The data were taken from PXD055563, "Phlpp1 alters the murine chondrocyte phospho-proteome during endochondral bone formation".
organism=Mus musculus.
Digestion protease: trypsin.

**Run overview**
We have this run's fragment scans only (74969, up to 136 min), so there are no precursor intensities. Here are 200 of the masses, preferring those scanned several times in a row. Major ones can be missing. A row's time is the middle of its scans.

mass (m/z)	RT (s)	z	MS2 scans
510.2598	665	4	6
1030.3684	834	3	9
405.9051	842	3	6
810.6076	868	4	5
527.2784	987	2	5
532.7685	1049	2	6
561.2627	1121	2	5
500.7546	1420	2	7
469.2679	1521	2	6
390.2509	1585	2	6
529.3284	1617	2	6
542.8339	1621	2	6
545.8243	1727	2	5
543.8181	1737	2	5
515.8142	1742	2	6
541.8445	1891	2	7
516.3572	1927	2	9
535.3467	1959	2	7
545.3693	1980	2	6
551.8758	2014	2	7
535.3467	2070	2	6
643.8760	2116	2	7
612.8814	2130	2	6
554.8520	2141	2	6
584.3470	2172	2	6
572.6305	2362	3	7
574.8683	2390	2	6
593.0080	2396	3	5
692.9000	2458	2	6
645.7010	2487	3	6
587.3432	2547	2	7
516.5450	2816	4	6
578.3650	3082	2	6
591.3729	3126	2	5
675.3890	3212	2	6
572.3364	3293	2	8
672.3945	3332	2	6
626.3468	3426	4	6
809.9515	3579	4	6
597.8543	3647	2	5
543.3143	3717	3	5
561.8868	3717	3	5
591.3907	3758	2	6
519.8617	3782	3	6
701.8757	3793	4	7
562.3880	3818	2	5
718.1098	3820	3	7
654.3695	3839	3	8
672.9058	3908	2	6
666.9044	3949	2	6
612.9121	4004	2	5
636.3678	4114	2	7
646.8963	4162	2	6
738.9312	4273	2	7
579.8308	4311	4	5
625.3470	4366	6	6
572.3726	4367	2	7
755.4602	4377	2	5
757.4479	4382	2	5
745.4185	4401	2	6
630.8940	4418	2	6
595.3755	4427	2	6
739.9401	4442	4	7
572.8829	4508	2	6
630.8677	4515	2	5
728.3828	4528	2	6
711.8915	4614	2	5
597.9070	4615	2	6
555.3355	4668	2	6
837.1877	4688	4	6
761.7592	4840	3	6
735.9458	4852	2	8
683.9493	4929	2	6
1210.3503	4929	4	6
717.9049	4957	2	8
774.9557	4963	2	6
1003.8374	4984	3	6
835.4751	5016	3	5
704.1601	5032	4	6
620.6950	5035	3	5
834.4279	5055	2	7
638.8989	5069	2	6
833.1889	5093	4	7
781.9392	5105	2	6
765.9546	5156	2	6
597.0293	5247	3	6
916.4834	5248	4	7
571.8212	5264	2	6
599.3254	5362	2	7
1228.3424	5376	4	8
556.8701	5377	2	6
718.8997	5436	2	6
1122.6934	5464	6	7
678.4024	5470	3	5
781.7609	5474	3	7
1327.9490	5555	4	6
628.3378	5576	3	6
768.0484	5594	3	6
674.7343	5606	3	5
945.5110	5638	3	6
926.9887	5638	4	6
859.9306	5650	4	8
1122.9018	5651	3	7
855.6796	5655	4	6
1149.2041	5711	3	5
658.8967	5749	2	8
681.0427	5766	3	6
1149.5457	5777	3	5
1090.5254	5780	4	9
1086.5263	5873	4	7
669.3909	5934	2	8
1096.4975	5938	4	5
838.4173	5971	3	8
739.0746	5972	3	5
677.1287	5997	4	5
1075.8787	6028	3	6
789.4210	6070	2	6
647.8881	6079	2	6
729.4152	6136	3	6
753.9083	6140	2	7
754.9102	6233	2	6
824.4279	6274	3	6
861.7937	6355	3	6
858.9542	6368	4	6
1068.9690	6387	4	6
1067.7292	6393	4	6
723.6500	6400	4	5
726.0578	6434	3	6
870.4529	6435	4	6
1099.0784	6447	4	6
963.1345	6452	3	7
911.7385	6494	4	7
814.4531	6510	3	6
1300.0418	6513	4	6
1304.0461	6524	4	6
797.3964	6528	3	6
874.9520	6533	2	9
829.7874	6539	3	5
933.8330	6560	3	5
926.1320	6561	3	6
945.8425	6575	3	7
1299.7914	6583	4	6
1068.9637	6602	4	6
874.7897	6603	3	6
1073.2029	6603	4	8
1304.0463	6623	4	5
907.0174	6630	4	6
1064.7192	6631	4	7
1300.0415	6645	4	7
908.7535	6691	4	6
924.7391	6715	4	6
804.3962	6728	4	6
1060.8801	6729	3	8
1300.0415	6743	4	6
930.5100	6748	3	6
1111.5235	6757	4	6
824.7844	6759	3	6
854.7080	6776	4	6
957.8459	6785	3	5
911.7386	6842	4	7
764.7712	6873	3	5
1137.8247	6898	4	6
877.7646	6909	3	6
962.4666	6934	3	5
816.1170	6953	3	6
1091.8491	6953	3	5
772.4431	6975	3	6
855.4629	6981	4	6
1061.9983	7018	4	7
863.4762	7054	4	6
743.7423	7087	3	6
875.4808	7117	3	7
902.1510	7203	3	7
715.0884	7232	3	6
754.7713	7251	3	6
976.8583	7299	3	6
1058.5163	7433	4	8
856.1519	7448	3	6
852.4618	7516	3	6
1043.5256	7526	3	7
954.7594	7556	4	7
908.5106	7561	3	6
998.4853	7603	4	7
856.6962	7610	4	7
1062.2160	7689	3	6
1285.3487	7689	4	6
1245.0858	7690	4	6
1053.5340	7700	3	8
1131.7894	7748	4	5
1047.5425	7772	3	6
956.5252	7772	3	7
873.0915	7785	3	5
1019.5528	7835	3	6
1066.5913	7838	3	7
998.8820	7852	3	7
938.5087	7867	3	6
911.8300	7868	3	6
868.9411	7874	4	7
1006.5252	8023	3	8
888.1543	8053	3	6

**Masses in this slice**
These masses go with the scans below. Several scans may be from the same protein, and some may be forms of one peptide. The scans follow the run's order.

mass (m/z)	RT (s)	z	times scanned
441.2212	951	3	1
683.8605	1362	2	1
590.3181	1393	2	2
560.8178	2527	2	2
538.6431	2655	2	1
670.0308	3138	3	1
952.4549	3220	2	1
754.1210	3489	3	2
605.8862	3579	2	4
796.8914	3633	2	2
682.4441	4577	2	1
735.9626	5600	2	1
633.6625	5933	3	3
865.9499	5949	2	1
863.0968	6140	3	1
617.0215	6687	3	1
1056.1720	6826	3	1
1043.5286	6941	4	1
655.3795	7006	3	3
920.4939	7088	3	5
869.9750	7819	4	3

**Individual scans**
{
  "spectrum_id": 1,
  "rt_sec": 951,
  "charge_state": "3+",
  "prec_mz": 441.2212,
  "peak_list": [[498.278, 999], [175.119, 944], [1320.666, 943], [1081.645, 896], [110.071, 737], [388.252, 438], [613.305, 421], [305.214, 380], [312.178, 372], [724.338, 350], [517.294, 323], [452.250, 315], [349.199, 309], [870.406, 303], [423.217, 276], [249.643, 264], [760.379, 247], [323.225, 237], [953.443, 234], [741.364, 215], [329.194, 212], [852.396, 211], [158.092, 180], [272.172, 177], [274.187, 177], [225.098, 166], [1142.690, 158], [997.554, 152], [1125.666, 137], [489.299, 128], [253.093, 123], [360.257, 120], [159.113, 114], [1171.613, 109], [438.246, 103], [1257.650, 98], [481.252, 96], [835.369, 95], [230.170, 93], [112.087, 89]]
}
Rank 1: [TMTpro]-M[Oxidation]EQDHSVR (firm)
Marked peaks: 110.071 immonium H, 112.087 immonium R-NH3, 158.092 y1-NH3, 175.119 y1, 225.098 int(HS), 249.643 y4++, 253.093 int(DH), 274.187 y2, 305.214 intact tag, 452.250 b1, 481.252 y4-NH3, 498.278 y4, 517.294 b2-CH4SO, 613.305 y5, 724.338 y6-NH3, 741.364 y6, 760.379 b4-CH4SO, 852.396 y7-H2O, 870.406 y7

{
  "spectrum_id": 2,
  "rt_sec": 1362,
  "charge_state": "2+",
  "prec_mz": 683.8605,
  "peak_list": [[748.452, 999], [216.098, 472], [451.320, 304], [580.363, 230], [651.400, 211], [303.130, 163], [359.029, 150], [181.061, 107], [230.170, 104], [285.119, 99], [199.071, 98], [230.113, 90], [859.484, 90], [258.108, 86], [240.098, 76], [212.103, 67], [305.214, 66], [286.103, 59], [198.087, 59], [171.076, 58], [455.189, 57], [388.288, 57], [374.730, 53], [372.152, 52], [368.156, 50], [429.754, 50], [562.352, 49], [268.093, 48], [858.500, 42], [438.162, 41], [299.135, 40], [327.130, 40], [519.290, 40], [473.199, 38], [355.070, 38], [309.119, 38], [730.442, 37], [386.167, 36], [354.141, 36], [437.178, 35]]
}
Rank 1: SQSSTQPAEK[TMTpro] (firm)
Marked peaks: 198.087 b2-H2O, 199.071 b2-NH3, 212.103 int(TQ-H2O), 216.098 b2, 230.113 int(TQ), 285.119 b3-H2O, 286.103 b3-NH3, 303.130 b3, 305.214 intact tag, 372.152 b4-H2O, 429.754 y5-H2O++, 451.320 y1, 473.199 b5-H2O, 562.352 y2-H2O, 580.363 y2, 651.400 y3, 730.442 y4-H2O, 748.452 y4, 858.500 y5-H2O, 859.484 y5-NH3

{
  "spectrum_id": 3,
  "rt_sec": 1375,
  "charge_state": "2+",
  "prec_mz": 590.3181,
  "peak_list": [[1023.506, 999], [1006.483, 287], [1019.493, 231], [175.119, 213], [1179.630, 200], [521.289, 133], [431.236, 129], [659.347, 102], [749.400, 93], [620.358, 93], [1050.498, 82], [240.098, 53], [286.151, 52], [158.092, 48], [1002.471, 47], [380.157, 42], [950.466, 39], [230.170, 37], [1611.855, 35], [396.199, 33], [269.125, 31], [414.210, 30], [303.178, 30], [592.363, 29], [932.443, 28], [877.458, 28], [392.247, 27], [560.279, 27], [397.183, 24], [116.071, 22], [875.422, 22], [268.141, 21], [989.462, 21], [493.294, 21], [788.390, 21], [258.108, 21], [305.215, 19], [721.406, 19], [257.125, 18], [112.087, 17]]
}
Rank 1: [TMTpro]-SEVEQQR (firm)
Marked peaks: 112.087 immonium R-NH3, 158.092 y1-NH3, 175.119 y1, 286.151 y2-NH3, 303.178 y2, 305.215 intact tag, 392.247 b1, 414.210 y3-NH3, 431.236 y3, 493.294 a2, 521.289 b2, 560.279 y4, 592.363 a3, 620.358 b3, 659.347 y5, 721.406 a4, 749.400 b4, 788.390 y6, 877.458 b5, 1179.630 p

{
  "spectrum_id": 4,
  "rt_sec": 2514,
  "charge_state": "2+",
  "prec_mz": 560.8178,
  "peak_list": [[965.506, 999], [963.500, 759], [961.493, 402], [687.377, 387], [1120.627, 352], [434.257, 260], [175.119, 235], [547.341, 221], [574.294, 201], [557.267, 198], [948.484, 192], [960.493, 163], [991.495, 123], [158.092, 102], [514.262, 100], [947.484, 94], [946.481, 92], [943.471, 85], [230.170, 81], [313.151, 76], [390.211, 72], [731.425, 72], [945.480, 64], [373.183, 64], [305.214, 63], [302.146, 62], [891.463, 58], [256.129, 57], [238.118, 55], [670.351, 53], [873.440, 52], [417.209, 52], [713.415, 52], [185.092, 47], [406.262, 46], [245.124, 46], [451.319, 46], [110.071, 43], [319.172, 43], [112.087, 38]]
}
Rank 1: [TMTpro]-ELPSAGSR (firm)
Marked peaks: 112.087 immonium R-NH3, 158.092 y1-NH3, 175.119 y1, 238.118 int(PSA-H2O), 245.124 y2-NH3, 256.129 int(PSA), 302.146 y3-NH3, 305.214 intact tag, 313.151 int(PSAG), 319.172 y3, 373.183 y4-NH3, 390.211 y4, 406.262 a1, 434.257 b1, 547.341 b2, 557.267 y6-NH3, 574.294 y6, 670.351 y7-NH3, 687.377 y7, 713.415 b4-H2O, 731.425 b4, 1120.627 p

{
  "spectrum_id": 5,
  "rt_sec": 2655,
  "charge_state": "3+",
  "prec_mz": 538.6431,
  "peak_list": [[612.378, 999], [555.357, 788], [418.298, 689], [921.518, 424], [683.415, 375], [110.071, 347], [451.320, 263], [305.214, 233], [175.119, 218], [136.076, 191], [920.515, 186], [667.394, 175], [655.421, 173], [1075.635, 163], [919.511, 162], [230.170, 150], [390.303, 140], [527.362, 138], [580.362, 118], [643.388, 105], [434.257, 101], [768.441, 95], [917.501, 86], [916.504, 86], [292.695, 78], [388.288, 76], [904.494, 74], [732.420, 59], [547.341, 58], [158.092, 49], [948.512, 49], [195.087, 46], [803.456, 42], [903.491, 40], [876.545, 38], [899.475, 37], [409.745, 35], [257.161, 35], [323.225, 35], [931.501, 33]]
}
Rank 1: [TMTpro]-IHGAYTSEK[TMTpro] (firm)
Marked peaks: 110.071 immonium H, 136.076 immonium Y, 195.087 int(HG), 305.214 intact tag, 390.303 a1, 418.298 b1, 451.320 y1, 527.362 a2, 555.357 b2, 580.362 y2, 612.378 b3, 655.421 a4, 667.394 y3, 683.415 b4, 768.441 y4, 931.501 y5

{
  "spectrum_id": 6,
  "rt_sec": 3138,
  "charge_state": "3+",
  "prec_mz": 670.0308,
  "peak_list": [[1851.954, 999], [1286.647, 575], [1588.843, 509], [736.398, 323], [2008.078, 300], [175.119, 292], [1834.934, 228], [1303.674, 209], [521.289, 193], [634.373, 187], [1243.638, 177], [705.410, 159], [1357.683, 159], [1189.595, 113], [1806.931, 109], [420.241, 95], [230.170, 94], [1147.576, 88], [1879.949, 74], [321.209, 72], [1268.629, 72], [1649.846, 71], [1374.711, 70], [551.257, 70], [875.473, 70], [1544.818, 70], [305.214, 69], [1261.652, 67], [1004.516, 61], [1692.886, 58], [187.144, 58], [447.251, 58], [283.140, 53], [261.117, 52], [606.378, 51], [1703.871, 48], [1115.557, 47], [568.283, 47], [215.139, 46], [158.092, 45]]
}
Rank 1: [TMTpro]-DTLAPGQERPYSTIR (good)
Marked peaks: 158.092 y1-NH3, 175.119 y1, 187.144 int(TL-CO), 215.139 int(TL), 283.140 int(PGQ), 305.214 intact tag, 420.241 b1, 521.289 b2, 568.283 int(PGQER), 606.378 a3, 634.373 b3, 705.410 b4, 736.398 y6, 875.473 y7-NH3, 1004.516 y8-NH3, 1189.595 y10-NH3, 1286.647 y11-NH3, 1303.674 y11, 1357.683 y12-NH3, 1374.711 y12, 1588.843 y14, 2008.078 p

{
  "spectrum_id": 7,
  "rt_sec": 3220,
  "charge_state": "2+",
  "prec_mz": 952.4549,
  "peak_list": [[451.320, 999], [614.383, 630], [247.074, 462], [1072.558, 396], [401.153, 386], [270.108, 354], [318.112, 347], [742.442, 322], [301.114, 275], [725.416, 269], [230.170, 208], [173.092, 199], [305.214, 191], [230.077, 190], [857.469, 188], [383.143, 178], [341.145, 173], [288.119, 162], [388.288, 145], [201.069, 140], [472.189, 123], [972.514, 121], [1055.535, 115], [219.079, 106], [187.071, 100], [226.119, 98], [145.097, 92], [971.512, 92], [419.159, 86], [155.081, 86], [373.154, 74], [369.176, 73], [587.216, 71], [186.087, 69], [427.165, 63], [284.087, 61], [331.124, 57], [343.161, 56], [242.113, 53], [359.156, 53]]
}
Rank 1: MDATANDITNDQYK[TMTpro] (firm)
Marked peaks: 145.097 int(AT-CO), 155.081 int(AT-H2O), 173.092 int(AT), 186.087 int(AN), 187.071 int(DA), 219.079 a2, 230.077 int(ND), 247.074 b2, 270.108 int(DAT-H2O), 288.119 int(DAT), 301.114 int(AND), 305.214 intact tag, 318.112 b3, 331.124 int(TND), 343.161 int(NDI), 359.156 int(DATA), 401.153 b4-H2O, 419.159 b4, 451.320 y1, 472.189 b5-H2O, 587.216 b6-NH3, 614.383 y2, 725.416 y3-NH3, 742.442 y3, 857.469 y4, 971.512 y5, 1055.535 y6-NH3, 1072.558 y6

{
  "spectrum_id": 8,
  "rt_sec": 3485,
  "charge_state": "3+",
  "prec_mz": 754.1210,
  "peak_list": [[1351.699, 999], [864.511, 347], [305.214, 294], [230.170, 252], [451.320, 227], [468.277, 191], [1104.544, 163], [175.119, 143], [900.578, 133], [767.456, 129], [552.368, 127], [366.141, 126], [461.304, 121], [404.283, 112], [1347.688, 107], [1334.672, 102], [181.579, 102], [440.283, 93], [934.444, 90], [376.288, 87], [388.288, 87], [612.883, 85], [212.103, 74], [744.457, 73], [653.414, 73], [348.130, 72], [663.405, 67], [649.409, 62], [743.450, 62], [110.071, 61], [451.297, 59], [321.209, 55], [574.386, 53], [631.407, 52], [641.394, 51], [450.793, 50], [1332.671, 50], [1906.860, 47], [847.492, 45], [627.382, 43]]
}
Rank 1: [TMTpro]-YK[TMTpro]PLNTAPNTTK[TMTpro] (firm)
Marked peaks: 305.214 intact tag, 440.283 a1, 450.793 b2++, 451.320 y1, 468.277 b1, 552.368 y2, 612.883 b5++, 653.414 y3, 663.405 b6++, 767.456 y4, 847.492 y5-NH3, 864.511 y5, 900.578 b2

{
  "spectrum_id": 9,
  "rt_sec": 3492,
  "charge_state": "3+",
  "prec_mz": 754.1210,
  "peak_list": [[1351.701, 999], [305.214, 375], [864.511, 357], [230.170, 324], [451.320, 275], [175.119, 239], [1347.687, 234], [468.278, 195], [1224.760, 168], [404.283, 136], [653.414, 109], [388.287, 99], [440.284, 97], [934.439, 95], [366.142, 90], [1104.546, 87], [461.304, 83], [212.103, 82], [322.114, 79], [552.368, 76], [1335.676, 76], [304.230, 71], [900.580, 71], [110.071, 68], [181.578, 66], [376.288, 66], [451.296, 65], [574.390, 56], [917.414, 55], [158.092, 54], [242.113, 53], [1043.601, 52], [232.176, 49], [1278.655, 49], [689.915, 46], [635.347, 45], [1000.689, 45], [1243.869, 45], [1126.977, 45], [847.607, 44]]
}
Same precursor as scan 8 and at about the same time. Recurring here: scan 8's b1, b2, y1, y2, y3 and y5.
Rank 1: [TMTpro]-YK[TMTpro]PLNTAPNTTK[TMTpro] (firm)
Marked peaks: 305.214 intact tag, 440.284 a1, 451.320 y1, 468.278 b1, 552.368 y2, 653.414 y3, 689.915 b7-H2O++, 864.511 y5, 900.580 b2, 1224.760 b5

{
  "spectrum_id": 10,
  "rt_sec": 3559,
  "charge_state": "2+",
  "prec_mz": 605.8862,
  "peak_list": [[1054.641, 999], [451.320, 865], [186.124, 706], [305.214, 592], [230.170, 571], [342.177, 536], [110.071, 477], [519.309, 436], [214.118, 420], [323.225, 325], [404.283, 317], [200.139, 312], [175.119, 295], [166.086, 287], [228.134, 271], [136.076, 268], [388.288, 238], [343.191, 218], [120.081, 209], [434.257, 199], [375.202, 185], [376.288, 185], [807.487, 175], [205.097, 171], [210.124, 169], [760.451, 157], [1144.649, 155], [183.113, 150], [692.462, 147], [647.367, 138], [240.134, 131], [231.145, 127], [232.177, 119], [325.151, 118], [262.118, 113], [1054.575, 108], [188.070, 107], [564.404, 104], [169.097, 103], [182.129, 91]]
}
Rank 1: none found

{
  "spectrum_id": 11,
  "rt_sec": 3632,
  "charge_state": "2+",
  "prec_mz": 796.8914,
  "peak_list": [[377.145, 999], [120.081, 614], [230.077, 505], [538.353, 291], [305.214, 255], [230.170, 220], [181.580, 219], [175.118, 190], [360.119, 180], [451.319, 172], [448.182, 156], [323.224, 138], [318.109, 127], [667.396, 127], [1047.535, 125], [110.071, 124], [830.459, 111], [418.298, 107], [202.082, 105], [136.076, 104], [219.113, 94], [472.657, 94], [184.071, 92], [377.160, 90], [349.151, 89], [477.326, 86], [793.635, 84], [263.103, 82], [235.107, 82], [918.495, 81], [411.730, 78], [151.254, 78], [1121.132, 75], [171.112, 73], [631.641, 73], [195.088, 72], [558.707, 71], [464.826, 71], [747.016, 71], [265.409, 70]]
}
Rank 1: NDFAVESYESK[TMTpro] (firm)
Marked peaks: 120.081 immonium F, 136.076 immonium Y, 171.112 int(AV), 202.082 a2, 219.113 int(FA), 230.077 b2, 235.107 int(DF-CO), 263.103 int(DF), 305.214 intact tag, 349.151 a3, 360.119 b3-NH3, 377.145 b3, 448.182 b4, 451.319 y1, 538.353 y2, 667.396 y3, 830.459 y4

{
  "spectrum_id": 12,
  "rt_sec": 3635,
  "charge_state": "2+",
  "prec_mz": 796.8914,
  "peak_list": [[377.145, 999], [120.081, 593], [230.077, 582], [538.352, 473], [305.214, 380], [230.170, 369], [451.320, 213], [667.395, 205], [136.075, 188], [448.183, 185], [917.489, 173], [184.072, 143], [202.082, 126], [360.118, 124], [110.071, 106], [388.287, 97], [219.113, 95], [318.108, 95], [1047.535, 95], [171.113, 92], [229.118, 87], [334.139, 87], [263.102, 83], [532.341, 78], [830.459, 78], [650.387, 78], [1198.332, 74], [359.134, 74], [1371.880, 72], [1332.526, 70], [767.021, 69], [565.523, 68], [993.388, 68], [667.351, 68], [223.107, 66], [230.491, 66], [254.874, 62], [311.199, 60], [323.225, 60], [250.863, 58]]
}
Same precursor as scan 11 and at about the same time. Shared peaks include that scan's b2, b3, b4, y1, y2, y3 and y4.
Rank 1: NDFAVESYESK[TMTpro] (firm)
Marked peaks: 120.081 immonium F, 136.075 immonium Y, 171.113 int(AV), 202.082 a2, 219.113 int(FA), 229.118 int(VE), 230.077 b2, 263.102 int(DF), 305.214 intact tag, 334.139 int(DFA), 359.134 b3-H2O, 360.118 b3-NH3, 377.145 b3, 448.183 b4, 451.320 y1, 538.352 y2, 667.395 y3, 830.459 y4, 917.489 y5

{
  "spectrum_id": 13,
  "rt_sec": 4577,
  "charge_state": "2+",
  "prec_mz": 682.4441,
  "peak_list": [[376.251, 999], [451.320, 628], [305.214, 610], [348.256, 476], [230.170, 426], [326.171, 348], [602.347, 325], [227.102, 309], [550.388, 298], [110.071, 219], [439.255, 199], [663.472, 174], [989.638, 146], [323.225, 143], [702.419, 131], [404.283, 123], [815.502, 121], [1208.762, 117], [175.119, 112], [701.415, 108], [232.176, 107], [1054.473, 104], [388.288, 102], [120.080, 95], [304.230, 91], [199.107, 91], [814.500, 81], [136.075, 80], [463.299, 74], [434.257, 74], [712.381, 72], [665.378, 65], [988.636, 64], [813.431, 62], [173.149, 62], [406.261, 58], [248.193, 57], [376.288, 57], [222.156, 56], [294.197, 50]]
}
Rank 1: [TMTpro]-APEVLVK[TMTpro] (good)
Marked peaks: 199.107 int(PE-CO), 227.102 int(PE), 305.214 intact tag, 326.171 int(PEV), 348.256 a1, 376.251 b1, 439.255 int(PEVL), 451.320 y1, 550.388 y2, 602.347 b3, 663.472 y3, 701.415 b4, 814.500 b5, 988.636 y6

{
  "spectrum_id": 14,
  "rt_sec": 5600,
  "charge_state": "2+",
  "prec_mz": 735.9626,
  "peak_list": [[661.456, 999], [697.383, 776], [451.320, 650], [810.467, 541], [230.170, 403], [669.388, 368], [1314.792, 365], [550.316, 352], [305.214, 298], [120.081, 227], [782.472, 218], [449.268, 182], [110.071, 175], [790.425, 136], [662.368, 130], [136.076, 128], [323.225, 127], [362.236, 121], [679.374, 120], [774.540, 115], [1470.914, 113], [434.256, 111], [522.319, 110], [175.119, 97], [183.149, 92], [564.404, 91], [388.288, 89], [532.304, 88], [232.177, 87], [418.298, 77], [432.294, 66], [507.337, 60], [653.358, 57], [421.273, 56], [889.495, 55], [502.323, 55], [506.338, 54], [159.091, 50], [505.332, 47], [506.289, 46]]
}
Rank 1: [TMTpro]-GSTFLPLK[TMTpro] (firm)
Marked peaks: 120.081 immonium F, 305.214 intact tag, 362.236 b1, 421.273 a2, 449.268 b2, 451.320 y1, 522.319 a3, 532.304 b3-H2O, 550.316 b3, 564.404 y2, 661.456 y3, 669.388 a4, 679.374 b4-H2O, 697.383 b4, 774.540 y4, 782.472 a5, 810.467 b5, 1470.914 p

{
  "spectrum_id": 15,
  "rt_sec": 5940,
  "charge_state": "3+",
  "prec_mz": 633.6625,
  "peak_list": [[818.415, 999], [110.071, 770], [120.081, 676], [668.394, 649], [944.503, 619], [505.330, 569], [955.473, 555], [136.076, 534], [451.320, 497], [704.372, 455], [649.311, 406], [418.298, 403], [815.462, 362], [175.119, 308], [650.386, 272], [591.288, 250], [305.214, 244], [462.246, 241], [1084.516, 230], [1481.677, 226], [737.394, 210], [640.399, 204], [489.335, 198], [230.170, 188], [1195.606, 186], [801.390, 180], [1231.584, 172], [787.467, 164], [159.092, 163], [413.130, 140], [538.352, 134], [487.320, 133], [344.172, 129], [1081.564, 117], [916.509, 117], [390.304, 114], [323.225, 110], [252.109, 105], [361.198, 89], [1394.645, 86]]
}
Rank 1: [TMTpro]-LSYFEHNLETWR (firm)
Marked peaks: 110.071 immonium H, 120.081 immonium F, 136.076 immonium Y, 159.092 immonium W, 175.119 y1, 252.109 int(HN), 305.214 intact tag, 344.172 y2-NH3, 361.198 y2, 390.304 a1, 418.298 b1, 462.246 y3, 487.320 b2-H2O, 505.330 b2, 591.288 y4, 640.399 a3, 650.386 b3-H2O, 668.394 b3, 704.372 y5, 787.467 a4, 801.390 y6-NH3, 815.462 b4, 818.415 y6, 916.509 a5, 944.503 b5, 955.473 y7, 1081.564 b6, 1084.516 y8, 1195.606 b7, 1231.584 y9, 1394.645 y10, 1481.677 y11

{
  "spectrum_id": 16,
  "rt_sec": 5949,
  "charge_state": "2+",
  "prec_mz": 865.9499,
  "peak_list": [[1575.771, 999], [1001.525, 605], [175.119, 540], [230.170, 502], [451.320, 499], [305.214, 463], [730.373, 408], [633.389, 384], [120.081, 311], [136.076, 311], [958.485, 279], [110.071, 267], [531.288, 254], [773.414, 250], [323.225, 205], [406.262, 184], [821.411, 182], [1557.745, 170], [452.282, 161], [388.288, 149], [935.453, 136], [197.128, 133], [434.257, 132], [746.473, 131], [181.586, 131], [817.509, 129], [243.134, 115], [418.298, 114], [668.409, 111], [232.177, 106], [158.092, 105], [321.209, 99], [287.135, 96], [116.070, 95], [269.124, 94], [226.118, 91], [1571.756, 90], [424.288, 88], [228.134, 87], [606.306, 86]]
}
Rank 1: [TMTpro]-FYDVELENLER (firm)
Marked peaks: 120.081 immonium F, 136.076 immonium Y, 158.092 y1-NH3, 175.119 y1, 287.135 y2-NH3, 305.214 intact tag, 424.288 a1, 452.282 b1, 531.288 y4, 730.373 b3, 773.414 y6, 958.485 b5, 1001.525 y8

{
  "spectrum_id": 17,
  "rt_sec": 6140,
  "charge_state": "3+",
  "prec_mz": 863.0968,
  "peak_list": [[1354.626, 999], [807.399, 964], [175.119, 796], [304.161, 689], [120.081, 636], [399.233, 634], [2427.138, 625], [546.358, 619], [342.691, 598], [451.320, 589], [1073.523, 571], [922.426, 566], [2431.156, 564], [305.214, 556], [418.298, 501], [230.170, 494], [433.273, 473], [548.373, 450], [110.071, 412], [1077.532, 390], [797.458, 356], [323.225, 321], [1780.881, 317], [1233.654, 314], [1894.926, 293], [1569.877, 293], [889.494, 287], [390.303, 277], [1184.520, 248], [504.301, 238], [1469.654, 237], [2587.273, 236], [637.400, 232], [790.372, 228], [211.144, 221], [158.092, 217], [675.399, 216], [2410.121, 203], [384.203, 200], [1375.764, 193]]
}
Rank 1: [TMTpro]-QLPFRGDDGIFDDNFIEER (firm)
Marked peaks: 120.081 immonium F, 158.092 y1-NH3, 175.119 y1, 211.144 int(LP), 304.161 y2, 305.214 intact tag, 433.273 b1, 546.358 b2, 790.372 y6-NH3, 807.399 y6, 922.426 y7, 1184.520 y9, 1233.654 b8, 1354.626 y11, 1469.654 y12, 1780.881 b13, 1894.926 b14, 2587.273 p

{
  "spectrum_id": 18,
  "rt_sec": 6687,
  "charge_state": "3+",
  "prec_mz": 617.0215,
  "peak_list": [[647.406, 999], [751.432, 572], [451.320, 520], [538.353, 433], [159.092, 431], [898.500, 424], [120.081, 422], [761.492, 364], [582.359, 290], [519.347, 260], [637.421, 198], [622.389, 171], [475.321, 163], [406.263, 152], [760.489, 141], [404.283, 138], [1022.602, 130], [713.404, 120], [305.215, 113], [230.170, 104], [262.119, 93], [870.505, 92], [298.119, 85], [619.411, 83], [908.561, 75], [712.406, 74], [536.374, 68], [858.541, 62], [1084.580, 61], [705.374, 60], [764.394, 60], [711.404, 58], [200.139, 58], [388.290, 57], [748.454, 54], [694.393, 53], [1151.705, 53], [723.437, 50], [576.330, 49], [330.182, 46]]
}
Rank 1: [TMTpro]-VAFEFWQVSK[TMTpro] (firm)
Marked peaks: 120.081 immonium F, 159.092 immonium W, 305.215 intact tag, 404.283 b1, 451.320 y1, 475.321 b2, 538.353 y2, 619.411 y3-H2O, 622.389 b3, 637.421 y3, 723.437 a4, 748.454 y4-NH3, 751.432 b4, 870.505 a5, 898.500 b5, 1084.580 b6

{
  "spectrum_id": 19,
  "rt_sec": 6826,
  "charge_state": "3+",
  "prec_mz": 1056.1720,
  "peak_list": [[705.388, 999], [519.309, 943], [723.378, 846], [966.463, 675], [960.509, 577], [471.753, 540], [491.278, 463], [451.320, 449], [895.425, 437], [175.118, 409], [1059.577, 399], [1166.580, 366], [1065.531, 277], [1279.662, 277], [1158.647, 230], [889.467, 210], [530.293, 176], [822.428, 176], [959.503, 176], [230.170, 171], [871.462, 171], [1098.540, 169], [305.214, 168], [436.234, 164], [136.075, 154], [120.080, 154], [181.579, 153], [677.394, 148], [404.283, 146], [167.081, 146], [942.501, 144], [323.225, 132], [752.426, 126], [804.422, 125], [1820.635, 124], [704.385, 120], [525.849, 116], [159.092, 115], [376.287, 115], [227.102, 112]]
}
Rank 1: [TMTpro]-ADPFSFEGPEIVDC[Carbamidomethyl]DGC[Carbamidomethyl]TIDWK[TMTpro] (tentative)
Marked peaks: 120.080 immonium F, 159.092 immonium W, 305.214 intact tag, 451.320 y1, 491.278 b2, 752.426 y3, 804.422 b5-H2O, 822.428 b5, 1098.540 b7, 1166.580 y7-NH3

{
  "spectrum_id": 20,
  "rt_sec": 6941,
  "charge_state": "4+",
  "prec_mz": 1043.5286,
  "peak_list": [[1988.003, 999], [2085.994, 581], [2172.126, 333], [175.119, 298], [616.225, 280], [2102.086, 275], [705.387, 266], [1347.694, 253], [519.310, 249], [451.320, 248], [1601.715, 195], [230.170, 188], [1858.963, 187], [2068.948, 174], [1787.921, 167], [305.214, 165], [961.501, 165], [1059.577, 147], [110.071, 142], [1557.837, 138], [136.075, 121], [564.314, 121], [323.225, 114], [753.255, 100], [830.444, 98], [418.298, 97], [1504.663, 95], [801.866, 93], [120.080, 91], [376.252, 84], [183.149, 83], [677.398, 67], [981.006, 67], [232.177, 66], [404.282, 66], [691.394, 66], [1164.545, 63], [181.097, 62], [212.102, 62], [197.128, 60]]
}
Rank 1: [TMTpro]-SEAWADNRLPLTEAELALIATPPEDSDMASLQQQR (good)
Marked peaks: 175.119 y1, 305.214 intact tag, 830.444 y7, 961.501 y8, 1347.694 b9, 1504.663 y13, 1557.837 b11, 1601.715 y14, 1787.921 b13, 1858.963 b14, 1988.003 b15, 2172.126 b17

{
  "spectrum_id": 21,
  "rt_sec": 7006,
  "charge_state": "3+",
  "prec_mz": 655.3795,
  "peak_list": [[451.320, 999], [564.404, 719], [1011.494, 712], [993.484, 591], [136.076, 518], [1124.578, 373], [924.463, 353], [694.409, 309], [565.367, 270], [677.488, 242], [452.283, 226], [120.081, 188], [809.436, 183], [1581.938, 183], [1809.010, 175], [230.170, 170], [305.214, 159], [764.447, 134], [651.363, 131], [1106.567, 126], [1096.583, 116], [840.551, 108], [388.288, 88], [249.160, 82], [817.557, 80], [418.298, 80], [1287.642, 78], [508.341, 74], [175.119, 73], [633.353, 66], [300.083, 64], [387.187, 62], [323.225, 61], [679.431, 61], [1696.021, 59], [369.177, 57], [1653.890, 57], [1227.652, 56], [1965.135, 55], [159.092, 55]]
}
Rank 1: [TMTpro]-FLEDDSLYLLK[TMTpro] (firm)
Marked peaks: 120.081 immonium F, 136.076 immonium Y, 305.214 intact tag, 451.320 y1, 452.283 b1, 564.404 y2, 565.367 b2, 677.488 y3, 694.409 b3, 809.436 b4, 840.551 y4, 924.463 b5, 993.484 b6-H2O, 1011.494 b6, 1096.583 a7, 1106.567 b7-H2O, 1124.578 b7, 1287.642 b8

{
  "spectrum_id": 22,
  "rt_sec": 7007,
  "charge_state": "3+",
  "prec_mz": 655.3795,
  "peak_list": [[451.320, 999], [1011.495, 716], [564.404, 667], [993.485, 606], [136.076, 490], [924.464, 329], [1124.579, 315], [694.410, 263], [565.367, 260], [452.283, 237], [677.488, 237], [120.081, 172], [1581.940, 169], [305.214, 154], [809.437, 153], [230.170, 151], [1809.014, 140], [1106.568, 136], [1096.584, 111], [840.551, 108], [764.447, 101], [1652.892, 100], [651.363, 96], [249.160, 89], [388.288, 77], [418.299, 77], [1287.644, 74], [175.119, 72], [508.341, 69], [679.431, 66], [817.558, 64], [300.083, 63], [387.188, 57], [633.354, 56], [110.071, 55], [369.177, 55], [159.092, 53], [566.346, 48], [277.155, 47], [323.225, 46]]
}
Same precursor as scan 21 and at about the same time. Shared peaks include scan 21's b5, b6, b7, b8, y1, y2, y3 and y4.
Rank 1: [TMTpro]-FLEDDSLYLLK[TMTpro] (firm)
Marked peaks: 120.081 immonium F, 136.076 immonium Y, 249.160 int(LY-CO), 277.155 int(LY), 305.214 intact tag, 451.320 y1, 452.283 b1, 564.404 y2, 565.367 b2, 677.488 y3, 694.410 b3, 809.437 b4, 840.551 y4, 924.464 b5, 993.485 b6-H2O, 1011.495 b6, 1096.584 a7, 1106.568 b7-H2O, 1124.579 b7, 1287.644 b8

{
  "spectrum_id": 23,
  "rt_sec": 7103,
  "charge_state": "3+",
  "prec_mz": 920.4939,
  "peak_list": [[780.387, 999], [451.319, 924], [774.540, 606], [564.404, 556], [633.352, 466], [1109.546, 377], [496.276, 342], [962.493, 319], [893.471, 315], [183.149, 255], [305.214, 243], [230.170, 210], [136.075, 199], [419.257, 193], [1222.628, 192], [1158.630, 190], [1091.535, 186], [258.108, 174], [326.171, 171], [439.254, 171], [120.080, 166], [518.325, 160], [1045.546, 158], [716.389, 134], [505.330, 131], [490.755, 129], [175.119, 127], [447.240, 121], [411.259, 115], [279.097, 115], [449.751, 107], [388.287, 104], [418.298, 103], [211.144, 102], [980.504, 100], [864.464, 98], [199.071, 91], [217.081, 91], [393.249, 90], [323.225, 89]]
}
Rank 1: [TMTpro]-NVDM[Oxidation]LSELVQEYDEPILK[TMTpro] (firm)
Marked peaks: 136.075 immonium Y, 183.149 int(PI-CO), 199.071 int(SE-H2O), 211.144 int(PI), 217.081 int(SE), 258.108 int(QE), 279.097 int(YD), 305.214 intact tag, 419.257 b1, 451.319 y1, 518.325 b2, 564.404 y2, 633.352 b3, 716.389 b4-CH4SO, 774.540 y4, 780.387 b4, 893.471 b5, 962.493 b6-H2O, 980.504 b6, 1045.546 b7-CH4SO, 1091.535 b7-H2O, 1109.546 b7, 1158.630 b8-CH4SO, 1222.628 b8

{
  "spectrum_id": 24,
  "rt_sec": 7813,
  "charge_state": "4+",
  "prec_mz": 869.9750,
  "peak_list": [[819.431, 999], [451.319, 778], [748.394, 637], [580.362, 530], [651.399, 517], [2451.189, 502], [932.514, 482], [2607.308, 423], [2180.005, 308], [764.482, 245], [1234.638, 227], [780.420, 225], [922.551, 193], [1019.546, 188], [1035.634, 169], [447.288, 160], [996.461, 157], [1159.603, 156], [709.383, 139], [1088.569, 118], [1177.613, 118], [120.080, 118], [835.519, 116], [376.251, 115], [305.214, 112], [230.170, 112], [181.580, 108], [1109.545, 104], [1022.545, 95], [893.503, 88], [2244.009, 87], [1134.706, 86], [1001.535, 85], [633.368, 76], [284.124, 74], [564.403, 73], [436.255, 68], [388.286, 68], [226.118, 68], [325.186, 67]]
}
Rank 1: [TMTpro]-AAWDALSSAGPGAEGSTGPELLVLSALAEK[TMTpro] (firm)
Marked peaks: 226.118 int(AGP), 284.124 int(GPE), 305.214 intact tag, 376.251 b1, 447.288 b2, 451.319 y1, 580.362 y2, 633.368 b3, 651.399 y3, 748.394 b4, 764.482 y4, 819.431 b5, 835.519 y5, 922.551 y6, 932.514 b6, 1001.535 b7-H2O, 1019.546 b7, 1035.634 y7, 1088.569 b8-H2O, 1134.706 y8, 1159.603 b9-H2O, 1177.613 b9, 1234.638 b10

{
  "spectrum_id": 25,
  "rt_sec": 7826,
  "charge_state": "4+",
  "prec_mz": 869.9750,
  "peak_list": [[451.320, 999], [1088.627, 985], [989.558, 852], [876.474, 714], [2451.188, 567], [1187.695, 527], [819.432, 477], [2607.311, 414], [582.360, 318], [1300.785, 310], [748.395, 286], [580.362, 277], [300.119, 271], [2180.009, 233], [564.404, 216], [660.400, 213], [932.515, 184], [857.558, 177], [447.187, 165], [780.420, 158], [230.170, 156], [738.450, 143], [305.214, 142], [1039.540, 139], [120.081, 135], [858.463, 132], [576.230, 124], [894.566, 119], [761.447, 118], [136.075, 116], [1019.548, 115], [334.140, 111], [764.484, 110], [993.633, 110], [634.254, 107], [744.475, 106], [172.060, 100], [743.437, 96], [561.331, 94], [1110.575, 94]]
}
Same precursor as scan 24 and at about the same time. Shared peaks include that scan's b4, b5, b6, b7, y1, y2 and y4.
Rank 1: [TMTpro]-AAWDALSSAGPGAEGSTGPELLVLSALAEK[TMTpro] (tentative)
Marked peaks: 305.214 intact tag, 451.320 y1, 580.362 y2, 748.395 b4, 764.484 y4, 819.432 b5, 932.515 b6, 1019.548 b7
Likely interfering peptide: [TMTpro]-GAQVTDIVVLVVAADDGVMK[TMTpro] [z=3] - 561.331 b3, 582.360 y2, 660.400 b4, 738.450 y4, 761.447 b5, 876.474 b6, 989.558 b7, 1039.540 y7, 1088.627 b8, 1110.575 y8, 1187.695 b9, 1300.785 b10

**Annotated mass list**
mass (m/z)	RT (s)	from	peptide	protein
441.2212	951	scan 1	[TMTpro]-M[Oxidation]EQDHSVR	Stk10
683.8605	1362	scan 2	SQSSTQPAEK[TMTpro]	Ppp1r10
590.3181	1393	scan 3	[TMTpro]-SEVEQQR	Niban1
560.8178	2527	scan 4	[TMTpro]-ELPSAGSR	Dnm1l
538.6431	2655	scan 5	[TMTpro]-IHGAYTSEK[TMTpro]	Gnl1
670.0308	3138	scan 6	[TMTpro]-DTLAPGQERPYSTIR	Pelp1
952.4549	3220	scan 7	MDATANDITNDQYK[TMTpro]	Pdia4
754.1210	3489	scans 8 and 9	[TMTpro]-YK[TMTpro]PLNTAPNTTK[TMTpro]	Ppp1r10
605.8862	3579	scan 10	unlabelled	-
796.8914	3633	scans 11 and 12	NDFAVESYESK[TMTpro]	Niban1
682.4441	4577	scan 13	[TMTpro]-APEVLVK[TMTpro]	Ppp1r10
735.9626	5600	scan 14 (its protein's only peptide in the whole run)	[TMTpro]-GSTFLPLK[TMTpro]	Pdgfrb (rests on one peptide)
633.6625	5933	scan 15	[TMTpro]-LSYFEHNLETWR	Gnl1
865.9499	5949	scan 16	[TMTpro]-FYDVELENLER	Stk10
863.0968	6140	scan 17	[TMTpro]-QLPFRGDDGIFDDNFIEER	a variant or close relative of Snx3
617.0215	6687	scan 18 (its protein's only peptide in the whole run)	[TMTpro]-VAFEFWQVSK[TMTpro]	Ldlrap1 (rests on one peptide)
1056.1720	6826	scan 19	[TMTpro]-ADPFSFEGPEIVDC[Carbamidomethyl]DGC[Carbamidomethyl]TIDWK[TMTpro] (uncertain)	Nap1l4, if the peptide is right
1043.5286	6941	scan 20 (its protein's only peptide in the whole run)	[TMTpro]-SEAWADNRLPLTEAELALIATPPEDSDMASLQQQR	Plin3 (rests on one peptide)
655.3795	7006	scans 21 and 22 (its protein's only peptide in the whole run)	[TMTpro]-FLEDDSLYLLK[TMTpro]	Pgap3 (rests on one peptide)
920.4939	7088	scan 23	[TMTpro]-NVDM[Oxidation]LSELVQEYDEPILK[TMTpro]	Nap1l4
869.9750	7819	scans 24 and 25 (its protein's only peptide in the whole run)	[TMTpro]-AAWDALSSAGPGAEGSTGPELLVLSALAEK[TMTpro]	Tarbp1 (rests on one peptide)

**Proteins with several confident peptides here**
- Scans 1 and 16: 2 peptides of Serine/threonine-protein kinase 10 (Stk10, O55098). These scans cover residues 607-617 and 626-633 of its 966 residues.
- Scans 2, 8, 9 and 13: 3 peptides of Serine/threonine-protein phosphatase 1 regulatory subunit 10 (Ppp1r10, Q80W00). These scans cover residues 59-65, 146-155 and 263-274 of its 888 residues.
- Scans 3, 11 and 12: 2 peptides of Protein Niban 1 (Niban1, Q3UW53). These scans cover residues 46-52 and 95-105 of its 926 residues.
- Scans 5 and 15: 2 peptides of Guanine nucleotide-binding protein-like 1 (Gnl1, P36916). These scans cover residues 159-179 of its 607 residues.